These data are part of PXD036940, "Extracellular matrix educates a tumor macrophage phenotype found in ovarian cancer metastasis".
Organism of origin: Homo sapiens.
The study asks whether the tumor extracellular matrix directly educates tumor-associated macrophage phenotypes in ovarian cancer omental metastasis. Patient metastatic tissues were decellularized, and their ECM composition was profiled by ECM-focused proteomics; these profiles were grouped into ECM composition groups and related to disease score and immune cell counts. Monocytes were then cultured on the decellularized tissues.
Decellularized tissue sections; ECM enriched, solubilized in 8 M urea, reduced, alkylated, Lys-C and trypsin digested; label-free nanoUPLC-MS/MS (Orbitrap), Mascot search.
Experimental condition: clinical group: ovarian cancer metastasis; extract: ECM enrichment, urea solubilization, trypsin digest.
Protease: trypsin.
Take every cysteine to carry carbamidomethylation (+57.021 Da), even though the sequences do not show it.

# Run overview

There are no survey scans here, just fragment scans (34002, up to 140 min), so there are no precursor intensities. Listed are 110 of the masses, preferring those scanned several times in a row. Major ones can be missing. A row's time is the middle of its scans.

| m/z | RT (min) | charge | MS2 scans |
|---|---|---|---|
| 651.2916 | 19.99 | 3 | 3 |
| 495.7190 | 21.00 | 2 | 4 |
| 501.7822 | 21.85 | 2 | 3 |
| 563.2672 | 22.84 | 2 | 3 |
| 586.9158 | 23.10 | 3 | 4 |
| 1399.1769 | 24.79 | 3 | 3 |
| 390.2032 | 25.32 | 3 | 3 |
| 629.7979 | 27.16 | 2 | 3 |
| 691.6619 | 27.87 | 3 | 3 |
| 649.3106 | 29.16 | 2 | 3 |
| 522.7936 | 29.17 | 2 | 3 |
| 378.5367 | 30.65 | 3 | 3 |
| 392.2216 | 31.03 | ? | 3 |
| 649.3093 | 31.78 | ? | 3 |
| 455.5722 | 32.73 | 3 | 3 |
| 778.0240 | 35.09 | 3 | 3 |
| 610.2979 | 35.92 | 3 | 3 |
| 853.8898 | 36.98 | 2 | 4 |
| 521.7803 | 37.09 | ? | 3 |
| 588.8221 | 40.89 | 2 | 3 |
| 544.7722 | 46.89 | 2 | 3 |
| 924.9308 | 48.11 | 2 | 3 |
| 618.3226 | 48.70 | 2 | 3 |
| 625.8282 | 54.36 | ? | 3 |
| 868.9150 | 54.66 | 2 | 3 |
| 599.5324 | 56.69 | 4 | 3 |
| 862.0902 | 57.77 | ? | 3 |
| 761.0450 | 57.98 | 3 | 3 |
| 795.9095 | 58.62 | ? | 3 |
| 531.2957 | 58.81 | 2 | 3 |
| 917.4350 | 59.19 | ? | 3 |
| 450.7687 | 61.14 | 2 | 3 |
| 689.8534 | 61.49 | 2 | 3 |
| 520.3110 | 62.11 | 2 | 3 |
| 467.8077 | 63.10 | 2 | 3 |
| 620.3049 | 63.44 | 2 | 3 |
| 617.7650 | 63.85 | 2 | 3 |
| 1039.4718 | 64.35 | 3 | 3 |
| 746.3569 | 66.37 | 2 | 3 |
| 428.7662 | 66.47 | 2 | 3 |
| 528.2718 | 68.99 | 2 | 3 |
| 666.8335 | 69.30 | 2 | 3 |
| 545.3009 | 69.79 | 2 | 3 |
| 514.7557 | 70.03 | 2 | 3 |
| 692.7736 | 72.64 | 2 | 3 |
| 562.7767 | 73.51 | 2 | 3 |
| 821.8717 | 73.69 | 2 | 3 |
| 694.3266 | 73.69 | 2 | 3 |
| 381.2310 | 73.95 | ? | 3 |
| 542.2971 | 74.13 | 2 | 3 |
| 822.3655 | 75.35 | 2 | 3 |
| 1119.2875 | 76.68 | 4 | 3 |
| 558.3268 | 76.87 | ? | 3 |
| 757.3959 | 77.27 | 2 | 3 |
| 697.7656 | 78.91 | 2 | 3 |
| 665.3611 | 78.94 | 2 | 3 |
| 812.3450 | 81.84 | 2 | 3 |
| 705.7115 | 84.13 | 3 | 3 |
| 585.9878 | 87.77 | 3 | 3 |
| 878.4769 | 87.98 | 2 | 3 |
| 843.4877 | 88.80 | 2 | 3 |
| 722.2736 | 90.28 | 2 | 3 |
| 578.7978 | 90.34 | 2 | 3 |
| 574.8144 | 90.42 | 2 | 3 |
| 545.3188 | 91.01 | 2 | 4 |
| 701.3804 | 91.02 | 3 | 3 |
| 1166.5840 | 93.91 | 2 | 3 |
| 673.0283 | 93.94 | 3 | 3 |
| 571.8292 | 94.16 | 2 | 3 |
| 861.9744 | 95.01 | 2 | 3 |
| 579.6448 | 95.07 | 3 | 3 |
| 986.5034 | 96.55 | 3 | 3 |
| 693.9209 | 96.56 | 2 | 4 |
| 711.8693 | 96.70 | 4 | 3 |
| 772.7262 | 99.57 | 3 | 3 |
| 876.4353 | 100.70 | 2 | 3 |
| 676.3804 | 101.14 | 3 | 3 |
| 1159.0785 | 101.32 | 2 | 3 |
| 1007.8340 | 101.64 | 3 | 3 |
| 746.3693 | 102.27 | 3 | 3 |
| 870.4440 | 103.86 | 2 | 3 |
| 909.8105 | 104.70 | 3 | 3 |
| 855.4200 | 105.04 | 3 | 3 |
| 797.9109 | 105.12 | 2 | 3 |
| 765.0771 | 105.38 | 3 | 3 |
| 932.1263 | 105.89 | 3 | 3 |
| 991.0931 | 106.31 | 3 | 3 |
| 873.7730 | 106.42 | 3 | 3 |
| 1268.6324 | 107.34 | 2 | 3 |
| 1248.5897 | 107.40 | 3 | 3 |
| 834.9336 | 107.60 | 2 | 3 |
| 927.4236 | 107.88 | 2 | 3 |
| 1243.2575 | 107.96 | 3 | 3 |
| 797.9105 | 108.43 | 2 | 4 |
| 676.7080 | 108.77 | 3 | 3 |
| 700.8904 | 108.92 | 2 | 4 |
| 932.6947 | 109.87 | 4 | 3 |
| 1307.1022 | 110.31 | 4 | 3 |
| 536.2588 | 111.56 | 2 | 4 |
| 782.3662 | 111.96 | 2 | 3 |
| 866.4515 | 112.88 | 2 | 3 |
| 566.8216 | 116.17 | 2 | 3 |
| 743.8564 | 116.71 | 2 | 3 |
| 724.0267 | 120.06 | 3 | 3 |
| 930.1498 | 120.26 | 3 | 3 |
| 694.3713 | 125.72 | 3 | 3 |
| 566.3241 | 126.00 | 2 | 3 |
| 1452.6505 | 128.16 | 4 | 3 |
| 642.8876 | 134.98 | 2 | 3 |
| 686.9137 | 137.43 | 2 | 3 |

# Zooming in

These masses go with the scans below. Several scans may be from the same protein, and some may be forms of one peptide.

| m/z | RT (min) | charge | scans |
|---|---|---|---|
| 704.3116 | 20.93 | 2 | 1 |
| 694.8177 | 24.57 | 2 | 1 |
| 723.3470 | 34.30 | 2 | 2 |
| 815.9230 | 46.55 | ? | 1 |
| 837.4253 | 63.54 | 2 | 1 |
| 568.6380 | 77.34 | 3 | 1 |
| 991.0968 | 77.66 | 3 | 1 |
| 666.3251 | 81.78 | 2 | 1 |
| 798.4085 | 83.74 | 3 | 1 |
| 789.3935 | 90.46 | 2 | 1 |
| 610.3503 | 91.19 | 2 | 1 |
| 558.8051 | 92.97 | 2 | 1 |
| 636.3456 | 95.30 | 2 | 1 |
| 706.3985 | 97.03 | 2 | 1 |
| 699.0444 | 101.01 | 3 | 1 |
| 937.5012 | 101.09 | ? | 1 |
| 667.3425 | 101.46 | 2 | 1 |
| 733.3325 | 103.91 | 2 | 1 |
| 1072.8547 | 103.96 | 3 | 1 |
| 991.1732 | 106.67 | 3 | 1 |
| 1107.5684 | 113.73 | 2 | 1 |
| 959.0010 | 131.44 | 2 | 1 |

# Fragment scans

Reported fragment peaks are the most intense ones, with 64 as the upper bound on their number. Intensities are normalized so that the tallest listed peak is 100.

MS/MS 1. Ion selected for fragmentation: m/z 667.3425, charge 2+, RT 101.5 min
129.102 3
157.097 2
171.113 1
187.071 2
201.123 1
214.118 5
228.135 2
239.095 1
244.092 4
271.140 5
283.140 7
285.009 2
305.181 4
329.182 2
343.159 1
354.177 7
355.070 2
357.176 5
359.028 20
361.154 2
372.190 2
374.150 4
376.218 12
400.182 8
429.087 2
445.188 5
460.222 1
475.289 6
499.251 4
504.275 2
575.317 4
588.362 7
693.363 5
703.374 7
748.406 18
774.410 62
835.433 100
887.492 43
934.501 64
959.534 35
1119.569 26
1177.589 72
Best match: [Carbamyl]-LGGEVSCLVAGTK, fairly high
Source protein: Electron transfer flavoprotein subunit alpha, mitochondrial (ETFA, P13804)
Annotated peaks:
- 129.102: a_1
- 157.097: b_1
- 171.113: internal VA
- 187.071: internal GE
- 214.118: b_2
- 228.135: internal VAG
- 244.092: internal GGE
- 271.140: b_3
- 305.181: y_3
- 329.182: internal VAGT
- 343.159: internal GGEV
- 361.154: internal SCL
- 372.190: a_4
- 376.218: y_4
- 400.182: b_4
- 460.222: internal VSCL
- 475.289: y_5
- 499.251: b_5
- 748.406: y_7
- 835.433: y_8
- 934.501: y_9
- 1177.589: y_12

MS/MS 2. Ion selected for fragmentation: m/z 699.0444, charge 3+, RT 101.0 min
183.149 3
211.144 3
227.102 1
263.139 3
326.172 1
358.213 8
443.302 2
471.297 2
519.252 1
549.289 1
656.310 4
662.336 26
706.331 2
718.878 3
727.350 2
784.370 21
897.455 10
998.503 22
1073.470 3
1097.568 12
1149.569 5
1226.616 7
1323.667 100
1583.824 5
Best match: TSIPIFLPEVTIGAHQTDR, high
Source protein: NADH dehydrogenase [ubiquinone] 1 alpha subcomplex subunit 10, mitochondrial (NDUFA10, O95299)
Annotated peaks:
- 183.149: internal IP-28
- 211.144: internal IP
- 227.102: internal PE
- 326.172: internal PEV
- 358.213: internal PIF
- 471.297: internal IPIF
- 519.252: y_4
- 549.289: y_10^2
- 656.310: y_5
- 662.336: y_12^2
- 718.878: y_13^2
- 727.350: y_6
- 784.370: y_7
- 897.455: y_8
- 998.503: y_9
- 1097.568: y_10
- 1226.616: y_11
- 1323.667: y_12
- 1583.824: y_14

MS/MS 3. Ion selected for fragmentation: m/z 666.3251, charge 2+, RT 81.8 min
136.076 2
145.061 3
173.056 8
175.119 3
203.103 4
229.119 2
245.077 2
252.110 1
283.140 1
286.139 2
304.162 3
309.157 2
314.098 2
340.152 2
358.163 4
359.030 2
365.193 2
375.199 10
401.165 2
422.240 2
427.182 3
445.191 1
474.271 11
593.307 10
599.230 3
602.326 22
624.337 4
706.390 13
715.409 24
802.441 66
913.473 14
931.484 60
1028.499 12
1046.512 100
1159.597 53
Best match: [Carbamyl]-ELDESLQVAER, fairly high
Source protein: Clusterin (CLU, P10909)
Annotated peaks:
- 145.061: a_1
- 173.056: b_1
- 175.119: y_1
- 229.119: internal LD
- 245.077: internal DE
- 286.139: b_2
- 304.162: y_2
- 340.152: internal LDE-18
- 358.163: internal LDE
- 375.199: y_3
- 401.165: b_3
- 445.191: internal LDES
- 474.271: y_4
- 599.230: b_5-18
- 602.326: y_5
- 715.409: y_6
- 802.441: y_7
- 913.473: y_8-18
- 931.484: y_8
- 1028.499: b_9
- 1046.512: y_9
- 1159.597: y_10

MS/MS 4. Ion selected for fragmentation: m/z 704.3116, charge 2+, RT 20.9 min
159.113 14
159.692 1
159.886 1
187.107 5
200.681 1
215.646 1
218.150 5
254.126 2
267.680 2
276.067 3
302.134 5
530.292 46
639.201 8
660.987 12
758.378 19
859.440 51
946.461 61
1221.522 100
Best match: SVDCSTNNPSQAK, high
Source protein: Clusterin (CLU, P10909)
Annotated peaks:
- 159.113: a_2
- 187.107: b_2
- 218.150: y_2
- 276.067: internal DC
- 302.134: b_3
- 530.292: y_5
- 758.378: y_7
- 859.440: y_8
- 946.461: y_9
- 1221.522: y_11

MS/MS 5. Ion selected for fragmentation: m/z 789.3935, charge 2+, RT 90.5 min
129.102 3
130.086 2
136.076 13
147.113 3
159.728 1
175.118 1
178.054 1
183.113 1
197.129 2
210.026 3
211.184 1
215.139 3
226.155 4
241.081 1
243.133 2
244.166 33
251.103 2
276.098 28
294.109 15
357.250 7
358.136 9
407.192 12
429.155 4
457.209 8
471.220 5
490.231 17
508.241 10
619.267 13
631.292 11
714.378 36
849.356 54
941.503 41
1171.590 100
Best match: [Carbamyl]-SYLTEQVNQDLPK, fairly high
Source protein: Phosphoenolpyruvate carboxykinase [GTP], mitochondrial (PCK2, Q16822)
Annotated peaks:
- 129.102: y_1-18
- 130.086: y_1-17
- 136.076: imm. Y
- 147.113: y_1
- 197.129: internal LT-18
- 215.139: internal LT
- 226.155: y_2-18
- 244.166: y_2
- 276.098: b_2-18
- 294.109: b_2
- 357.250: y_3
- 358.136: internal NQD
- 407.192: b_3
- 471.220: internal EQVN
- 490.231: b_4-18
- 508.241: b_4
- 619.267: b_5-18
- 714.378: y_6
- 941.503: y_8
- 1171.590: y_10

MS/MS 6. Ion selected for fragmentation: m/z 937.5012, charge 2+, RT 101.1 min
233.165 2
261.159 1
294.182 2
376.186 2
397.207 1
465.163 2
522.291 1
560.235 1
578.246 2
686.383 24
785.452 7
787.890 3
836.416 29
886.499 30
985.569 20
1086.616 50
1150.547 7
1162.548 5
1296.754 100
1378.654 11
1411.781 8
Best match: LFDSDPITVTVPVEVSR, high
Source protein: Clusterin (CLU, P10909)
Annotated peaks:
- 233.165: a_2
- 261.159: b_2
- 376.186: b_3
- 465.163: internal FDSD
- 560.235: b_5-18
- 578.246: b_5
- 686.383: y_6
- 785.452: y_7
- 886.499: y_8
- 985.569: y_9
- 1086.616: y_10
- 1296.754: y_12
- 1411.781: y_13

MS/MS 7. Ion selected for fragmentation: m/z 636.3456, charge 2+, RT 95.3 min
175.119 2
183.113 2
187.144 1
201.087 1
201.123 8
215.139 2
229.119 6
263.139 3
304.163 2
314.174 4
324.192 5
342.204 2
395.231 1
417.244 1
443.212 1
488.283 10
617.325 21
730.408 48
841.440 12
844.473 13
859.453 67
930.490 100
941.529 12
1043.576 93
Best match: EVLAELEALER, high
Source protein: Phosphoenolpyruvate carboxykinase [GTP], mitochondrial (PCK2, Q16822)
Annotated peaks:
- 175.119: y_1
- 201.087: internal AE
- 201.123: a_2
- 229.119: b_2
- 304.163: y_2
- 314.174: internal LAE
- 324.192: b_3-18
- 342.204: b_3
- 395.231: b_4-18
- 417.244: y_3
- 443.212: internal AELE
- 488.283: y_4
- 617.325: y_5
- 730.408: y_6
- 841.440: y_7-18
- 859.453: y_7
- 930.490: y_8
- 1043.576: y_9

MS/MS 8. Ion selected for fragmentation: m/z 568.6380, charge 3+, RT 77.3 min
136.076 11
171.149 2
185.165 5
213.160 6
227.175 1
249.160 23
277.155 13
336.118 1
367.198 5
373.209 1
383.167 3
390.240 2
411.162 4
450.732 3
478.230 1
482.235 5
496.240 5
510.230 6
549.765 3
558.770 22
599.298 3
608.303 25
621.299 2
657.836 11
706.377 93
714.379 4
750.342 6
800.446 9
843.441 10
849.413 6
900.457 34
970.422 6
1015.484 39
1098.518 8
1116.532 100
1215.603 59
Best match: YLIVVTDGHPLEGYK, high
Source protein: Collagen alpha-1(VI) chain (COL6A1, P12109)
Annotated peaks:
- 136.076: imm. Y
- 185.165: internal IV-28
- 213.160: internal IV
- 227.175: internal LI
- 249.160: a_2
- 277.155: b_2
- 367.198: y_3
- 390.240: b_3
- 411.162: internal TDGH
- 450.732: y_8^2
- 478.230: y_4-18
- 496.240: y_4
- 549.765: y_10-18^2
- 558.770: y_10^2
- 599.298: y_11-18^2
- 608.303: y_11^2
- 657.836: y_12^2
- 706.377: y_6
- 714.379: y_13^2
- 843.441: y_7
- 900.457: y_8
- 1015.484: y_9
- 1098.518: y_10-18
- 1116.532: y_10
- 1215.603: y_11

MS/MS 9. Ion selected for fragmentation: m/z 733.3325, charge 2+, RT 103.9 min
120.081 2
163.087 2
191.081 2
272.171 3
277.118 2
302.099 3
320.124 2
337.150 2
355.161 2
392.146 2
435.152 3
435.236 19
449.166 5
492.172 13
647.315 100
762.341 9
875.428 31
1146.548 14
Best match: [Carbamyl]-FEDGVLDPDYPR, fairly high
Source protein: Vitronectin (VTN, P04004)
Annotated peaks:
- 120.081: imm. F
- 163.087: a_1
- 191.081: b_1
- 272.171: y_2
- 302.099: internal EDG
- 320.124: b_2
- 435.152: b_3
- 435.236: y_3
- 492.172: b_4
- 647.315: y_5
- 762.341: y_6
- 875.428: y_7
- 1146.548: y_10

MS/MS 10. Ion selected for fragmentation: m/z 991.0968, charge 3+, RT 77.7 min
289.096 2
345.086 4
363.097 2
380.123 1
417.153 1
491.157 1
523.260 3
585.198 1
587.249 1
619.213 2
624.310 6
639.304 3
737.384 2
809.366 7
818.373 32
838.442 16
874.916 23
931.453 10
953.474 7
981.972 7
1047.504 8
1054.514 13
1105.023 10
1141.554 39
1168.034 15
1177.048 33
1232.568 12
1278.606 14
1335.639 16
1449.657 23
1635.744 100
Best match: DSCQQGSN[Deamidated]MTLIGENGHSTDTLTGSGFR, fairly high
Source protein: Latent-transforming growth factor beta-binding protein 3 (LTBP3, Q9NS15)
Annotated peaks:
- 289.096: internal CQ
- 345.086: b_3-18
- 363.097: b_3
- 417.153: internal CQQ
- 491.157: b_4
- 523.260: y_5
- 619.213: b_5
- 624.310: y_6
- 737.384: y_7
- 809.366: y_16-18^2
- 818.373: y_16^2
- 838.442: y_8
- 874.916: y_17^2
- 931.453: y_18^2
- 953.474: y_9
- 981.972: y_19^2
- 1047.504: y_20^2
- 1054.514: y_10
- 1105.023: y_21^2
- 1141.554: y_11
- 1168.034: y_23-18^2
- 1177.048: y_23^2
- 1232.568: y_24-17^2
- 1278.606: y_12
- 1335.639: y_13
- 1449.657: y_14
- 1635.744: y_16

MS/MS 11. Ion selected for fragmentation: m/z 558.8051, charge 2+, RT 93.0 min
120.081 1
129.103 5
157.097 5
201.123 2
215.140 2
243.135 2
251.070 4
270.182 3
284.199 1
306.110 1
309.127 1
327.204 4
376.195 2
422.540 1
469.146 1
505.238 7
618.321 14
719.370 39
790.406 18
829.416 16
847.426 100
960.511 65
Best match: [Carbamyl]-ILGATIENSR, fairly high
Source protein: Keratin, type I cytoskeletal 19 (KRT19, P08727) (or a close relative)
Annotated peaks:
- 129.103: a_1
- 157.097: b_1
- 215.140: internal TI
- 243.135: internal IE
- 270.182: b_2
- 327.204: b_3
- 376.195: y_3
- 505.238: y_4
- 618.321: y_5
- 719.370: y_6
- 790.406: y_7
- 829.416: y_8-18
- 847.426: y_8
- 960.511: y_9

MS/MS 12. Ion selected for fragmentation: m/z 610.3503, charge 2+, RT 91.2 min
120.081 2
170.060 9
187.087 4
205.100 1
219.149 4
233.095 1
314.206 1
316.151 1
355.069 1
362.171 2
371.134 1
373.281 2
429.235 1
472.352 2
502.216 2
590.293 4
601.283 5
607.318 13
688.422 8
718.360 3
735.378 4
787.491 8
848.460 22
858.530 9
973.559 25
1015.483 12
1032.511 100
Best match: VFDAVTDVIIK, high
Source protein: Guanine nucleotide-binding protein G(i) subunit alpha-2 (GNAI2, P04899) (or a close relative)
Annotated peaks:
- 120.081: imm. F
- 219.149: a_2
- 316.151: internal VTD
- 362.171: b_3
- 373.281: y_3
- 429.235: internal TDVI
- 472.352: y_4
- 688.422: y_6
- 787.491: y_7
- 858.530: y_8
- 973.559: y_9

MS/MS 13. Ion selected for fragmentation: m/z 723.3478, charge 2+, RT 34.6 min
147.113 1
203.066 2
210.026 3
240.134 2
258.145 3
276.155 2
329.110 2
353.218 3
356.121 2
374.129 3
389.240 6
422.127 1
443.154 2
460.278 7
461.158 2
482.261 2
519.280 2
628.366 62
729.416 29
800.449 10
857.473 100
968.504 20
Best match: SDGNSQGATPAAIEK, high
Source protein: Collagen alpha-1(VI) chain (COL6A1, P12109)
Annotated peaks:
- 147.113: y_1
- 203.066: b_2
- 240.134: internal PAA
- 258.145: y_2-18
- 276.155: y_2
- 353.218: internal PAAI
- 356.121: b_4-18
- 374.129: b_4
- 389.240: y_3
- 443.154: b_5-18
- 460.278: y_4
- 461.158: b_5
- 482.261: internal PAAIE
- 628.366: y_6
- 729.416: y_7
- 800.449: y_8
- 857.473: y_9
- 968.504: y_10-17

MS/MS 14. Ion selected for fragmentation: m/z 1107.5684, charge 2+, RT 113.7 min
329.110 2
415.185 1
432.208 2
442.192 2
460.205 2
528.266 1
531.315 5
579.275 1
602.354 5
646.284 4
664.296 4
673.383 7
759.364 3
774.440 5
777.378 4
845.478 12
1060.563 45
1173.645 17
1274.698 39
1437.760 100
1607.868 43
Best match: SDSGLFGIYTISQATAAGDVIK, high
Source protein: Cytochrome b-c1 complex subunit 2, mitochondrial (UQCRC2, P22695)
Annotated peaks:
- 329.110: b_4-18
- 432.208: a_5
- 442.192: b_5-18
- 460.205: b_5
- 531.315: y_5
- 602.354: y_6
- 646.284: b_7-18
- 664.296: b_7
- 673.383: y_7
- 759.364: b_8-18
- 774.440: y_8
- 777.378: b_8
- 845.478: y_9
- 1060.563: y_11
- 1173.645: y_12
- 1274.698: y_13
- 1437.760: y_14
- 1607.868: y_16

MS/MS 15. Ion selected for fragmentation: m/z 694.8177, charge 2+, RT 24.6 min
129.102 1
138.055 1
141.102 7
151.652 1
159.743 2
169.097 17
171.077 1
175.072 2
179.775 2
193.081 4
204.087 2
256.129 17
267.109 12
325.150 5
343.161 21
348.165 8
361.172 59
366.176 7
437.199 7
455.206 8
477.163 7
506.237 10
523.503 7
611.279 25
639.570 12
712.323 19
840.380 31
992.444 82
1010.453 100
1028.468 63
Best match: HEVSASTQSTPASS, high
Source protein: Spectrin beta chain, non-erythrocytic 1 (SPTBN1, Q01082)
Annotated peaks:
- 141.102: internal PA-28
- 169.097: internal PA
- 175.072: y_2-18
- 193.081: y_2
- 256.129: internal PAS
- 267.109: b_2
- 343.161: y_4-18
- 348.165: b_3-18
- 361.172: y_4
- 366.176: b_3
- 455.206: b_9-18^2
- 506.237: b_5-18
- 611.279: b_6
- 712.323: b_7
- 840.380: b_8
- 1010.453: b_10-18
- 1028.468: b_10

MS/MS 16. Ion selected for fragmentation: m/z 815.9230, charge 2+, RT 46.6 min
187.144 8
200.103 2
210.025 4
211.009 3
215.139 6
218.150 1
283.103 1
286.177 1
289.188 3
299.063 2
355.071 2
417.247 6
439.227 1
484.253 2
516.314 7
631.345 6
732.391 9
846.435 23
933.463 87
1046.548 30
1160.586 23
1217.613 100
Best match: TIAQGNLSNTDVQAAK, high
Source protein: Cytochrome b-c1 complex subunit 2, mitochondrial (UQCRC2, P22695)
Annotated peaks:
- 187.144: a_2
- 200.103: internal AQ
- 215.139: b_2
- 218.150: y_2
- 286.177: b_3
- 289.188: y_3
- 417.247: y_4
- 516.314: y_5
- 631.345: y_6
- 732.391: y_7
- 846.435: y_8
- 933.463: y_9
- 1046.548: y_10
- 1160.586: y_11
- 1217.613: y_12

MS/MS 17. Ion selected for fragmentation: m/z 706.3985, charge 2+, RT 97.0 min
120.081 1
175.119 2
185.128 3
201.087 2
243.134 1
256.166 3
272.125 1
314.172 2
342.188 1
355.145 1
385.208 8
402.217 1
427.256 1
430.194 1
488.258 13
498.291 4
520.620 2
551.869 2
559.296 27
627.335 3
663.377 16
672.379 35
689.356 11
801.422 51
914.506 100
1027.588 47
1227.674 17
Best match: LAAEILELAGNAAR, high
Source protein: Core histone macro-H2A.2 (MACROH2A2, Q9P0M6)
Annotated peaks:
- 175.119: y_1
- 185.128: b_2
- 201.087: internal AE
- 243.134: internal EI
- 256.166: b_3
- 272.125: internal AAE
- 314.172: internal AEI
- 385.208: b_4
- 427.256: internal AEIL
- 488.258: y_5
- 498.291: b_5
- 559.296: y_6
- 672.379: y_7
- 801.422: y_8
- 914.506: y_9
- 1027.588: y_10
- 1227.674: y_12

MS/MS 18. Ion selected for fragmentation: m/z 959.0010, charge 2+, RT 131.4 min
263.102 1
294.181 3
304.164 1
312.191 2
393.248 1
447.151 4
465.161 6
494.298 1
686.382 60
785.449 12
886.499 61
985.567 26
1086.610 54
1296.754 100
Best match: [Carbamyl]-LFDSDPITVTVPVEVSR, very low
Source protein: Clusterin (CLU, P10909), if the peptide is right
Annotated peaks:
- 263.102: internal FD
- 294.181: internal PIT-18
- 304.164: b_2
- 312.191: internal PIT
- 465.161: internal FDSD
- 686.382: y_6
- 785.449: y_7
- 886.499: y_8
- 985.567: y_9
- 1086.610: y_10
- 1296.754: y_12

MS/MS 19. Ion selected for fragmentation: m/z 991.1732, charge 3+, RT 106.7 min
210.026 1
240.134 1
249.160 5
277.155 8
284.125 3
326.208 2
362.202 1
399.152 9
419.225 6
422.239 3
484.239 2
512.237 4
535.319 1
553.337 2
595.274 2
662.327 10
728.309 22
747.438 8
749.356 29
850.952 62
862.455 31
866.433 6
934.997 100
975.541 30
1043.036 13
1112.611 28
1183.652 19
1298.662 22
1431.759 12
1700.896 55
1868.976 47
Best match: IYVPADDLTDPAPATTFAHLDATTVLSR, fairly high
Source protein: ATP synthase F(1) complex subunit beta, mitochondrial (ATP5F1B, P06576)
Annotated peaks:
- 240.134: internal APA
- 249.160: a_2
- 277.155: b_2
- 284.125: internal PAD
- 399.152: internal PADD
- 512.237: internal PADDL
- 747.438: y_7
- 850.952: y_16^2
- 862.455: y_8
- 934.997: y_18^2
- 975.541: y_9
- 1043.036: y_20^2
- 1112.611: y_10
- 1183.652: y_11
- 1298.662: y_25^2
- 1431.759: y_13
- 1700.896: y_16
- 1868.976: y_18

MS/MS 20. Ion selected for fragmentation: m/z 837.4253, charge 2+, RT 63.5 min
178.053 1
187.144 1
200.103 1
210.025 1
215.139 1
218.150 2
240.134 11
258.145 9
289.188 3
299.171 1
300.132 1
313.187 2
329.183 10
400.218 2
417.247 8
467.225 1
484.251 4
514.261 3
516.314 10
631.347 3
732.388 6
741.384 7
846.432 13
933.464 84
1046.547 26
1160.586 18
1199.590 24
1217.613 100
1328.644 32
Relative to scan 16, this peptide measures about 43.00 Da heavier. Recurring here: scan 16's y_5, y_6, y_7, y_8, y_9, y_10, y_11 and y_12. Shifted by that mass: that scan's b_2 to 258.145, b_3 to 329.183.
Best match: [Carbamyl]-TIAQGNLSNTDVQAAK, fairly high
Source protein: Cytochrome b-c1 complex subunit 2, mitochondrial (UQCRC2, P22695)
Annotated peaks:
- 200.103: internal AQ
- 218.150: y_2
- 240.134: b_2-18
- 258.145: b_2
- 289.188: y_3
- 299.171: internal VQA
- 300.132: internal QGN
- 313.187: internal IAQ
- 329.183: b_3
- 400.218: y_4-17
- 417.247: y_4
- 514.261: b_5
- 516.314: y_5
- 631.347: y_6
- 732.388: y_7
- 741.384: b_7
- 846.432: y_8
- 933.464: y_9
- 1046.547: y_10
- 1160.586: y_11
- 1199.590: y_12-18
- 1217.613: y_12
- 1328.644: y_13-17

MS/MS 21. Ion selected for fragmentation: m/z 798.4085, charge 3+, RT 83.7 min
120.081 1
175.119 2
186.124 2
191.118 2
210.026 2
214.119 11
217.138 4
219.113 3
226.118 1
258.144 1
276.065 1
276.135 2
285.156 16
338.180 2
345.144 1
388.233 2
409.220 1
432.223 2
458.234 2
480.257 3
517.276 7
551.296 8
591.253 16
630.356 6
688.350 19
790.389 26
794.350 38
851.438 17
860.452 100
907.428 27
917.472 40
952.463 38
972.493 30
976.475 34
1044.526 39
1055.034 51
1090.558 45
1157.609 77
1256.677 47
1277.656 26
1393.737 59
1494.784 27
Best match: [Carbamyl]-AVAFQNPQTHVIENLHAAAYR, medium
Source protein: Cytochrome b-c1 complex subunit 2, mitochondrial (UQCRC2, P22695), if the peptide is right
Annotated peaks:
- 120.081: imm. F
- 175.119: y_1
- 186.124: a_2
- 191.118: internal AF-28
- 214.119: b_2
- 219.113: internal AF
- 226.118: internal PQ
- 276.135: internal FQ
- 285.156: b_3
- 338.180: y_2
- 409.220: y_3
- 432.223: b_4
- 480.257: y_4
- 551.296: y_5
- 688.350: y_6
- 851.438: y_15-18^2
- 860.452: y_15^2
- 917.472: y_16^2
- 972.493: y_17-18^2
- 1044.526: y_9
- 1055.034: y_18^2
- 1090.558: y_19^2
- 1157.609: y_10
- 1256.677: y_11
- 1393.737: y_12
- 1494.784: y_13

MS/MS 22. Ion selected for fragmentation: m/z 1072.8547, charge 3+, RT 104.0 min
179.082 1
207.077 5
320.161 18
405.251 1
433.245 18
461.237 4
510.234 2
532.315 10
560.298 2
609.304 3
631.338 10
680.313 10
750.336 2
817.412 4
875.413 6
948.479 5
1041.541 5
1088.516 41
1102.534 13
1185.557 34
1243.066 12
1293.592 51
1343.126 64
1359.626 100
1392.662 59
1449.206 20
Best match: [Carbamyl]-YLIVVTDGHPLEGYKEPCGGLEDAVNEAK, very low
Source protein: Collagen alpha-1(VI) chain (COL6A1, P12109), if the peptide is right
Annotated peaks:
- 179.082: a_1
- 207.077: b_1
- 320.161: b_2
- 405.251: a_3
- 433.245: b_3
- 461.237: y_4
- 532.315: b_4
- 560.298: y_5
- 631.338: y_6
- 680.313: y_13^2
- 875.413: y_8
- 1041.541: b_9
- 1088.516: y_20^2
- 1102.534: y_11
- 1185.557: y_22^2
- 1243.066: y_23^2
- 1343.126: y_25^2
- 1359.626: y_13
- 1392.662: y_26^2
- 1449.206: y_27^2

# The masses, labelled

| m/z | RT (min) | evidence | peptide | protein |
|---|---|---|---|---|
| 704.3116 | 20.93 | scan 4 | SVDCSTNNPSQAK | CLU |
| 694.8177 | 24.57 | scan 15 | HEVSASTQSTPASS | SPTBN1 |
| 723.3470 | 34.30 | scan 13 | SDGNSQGATPAAIEK | COL6A1 |
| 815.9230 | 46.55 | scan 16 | TIAQGNLSNTDVQAAK | UQCRC2 |
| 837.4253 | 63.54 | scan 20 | [Carbamyl]-TIAQGNLSNTDVQAAK | UQCRC2 |
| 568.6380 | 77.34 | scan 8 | YLIVVTDGHPLEGYK | COL6A1 |
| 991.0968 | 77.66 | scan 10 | DSCQQGSN[Deamidated]MTLIGENGHSTDTLTGSGFR | LTBP3 |
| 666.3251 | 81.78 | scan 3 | [Carbamyl]-ELDESLQVAER | CLU |
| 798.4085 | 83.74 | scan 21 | [Carbamyl]-AVAFQNPQTHVIENLHAAAYR (uncertain) | UQCRC2, if the peptide is right |
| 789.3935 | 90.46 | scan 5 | [Carbamyl]-SYLTEQVNQDLPK | PCK2 |
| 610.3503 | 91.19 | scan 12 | VFDAVTDVIIK | GNAI2 (or a close relative) |
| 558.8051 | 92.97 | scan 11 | [Carbamyl]-ILGATIENSR | KRT19 (or a close relative) |
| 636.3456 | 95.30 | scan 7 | EVLAELEALER | PCK2 |
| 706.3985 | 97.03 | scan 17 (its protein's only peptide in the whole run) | LAAEILELAGNAAR | MACROH2A2 (rests on one peptide) |
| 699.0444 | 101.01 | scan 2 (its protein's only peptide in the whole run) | TSIPIFLPEVTIGAHQTDR | NDUFA10 (rests on one peptide) |
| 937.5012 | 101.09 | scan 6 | LFDSDPITVTVPVEVSR | CLU |
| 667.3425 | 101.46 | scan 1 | [Carbamyl]-LGGEVSCLVAGTK | ETFA |
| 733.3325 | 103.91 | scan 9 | [Carbamyl]-FEDGVLDPDYPR | VTN |
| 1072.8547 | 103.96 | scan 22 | [Carbamyl]-YLIVVTDGHPLEGYKEPCGGLEDAVNEAK (only a guess) | COL6A1, if the peptide is right |
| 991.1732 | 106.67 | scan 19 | IYVPADDLTDPAPATTFAHLDATTVLSR | ATP5F1B |
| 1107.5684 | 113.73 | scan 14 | SDSGLFGIYTISQATAAGDVIK | UQCRC2 |
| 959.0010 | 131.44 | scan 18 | [Carbamyl]-LFDSDPITVTVPVEVSR (only a guess) | CLU, if the peptide is right |

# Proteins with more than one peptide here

- Scans 3, 4 and 6: 3 peptides of Clusterin (CLU, P10909). These scans cover residues 310-322, 326-336 and 409-425 of its 449 residues. Scan 18 may belong here too.
- Scans 5 and 7: 2 peptides of Phosphoenolpyruvate carboxykinase [GTP], mitochondrial (PCK2, Q16822). These scans cover residues 612-635 of its 640 residues.
- Scans 8 and 13: 2 peptides of Collagen alpha-1(VI) chain (COL6A1, P12109). These scans cover residues 152-166 and 943-957 of its 1028 residues. Scan 22 may belong here too.
- Scans 14, 16 and 20: 2 peptides of Cytochrome b-c1 complex subunit 2, mitochondrial (UQCRC2, P22695). These scans cover residues 331-352 and 360-375 of its 453 residues. Scan 21 may belong here too.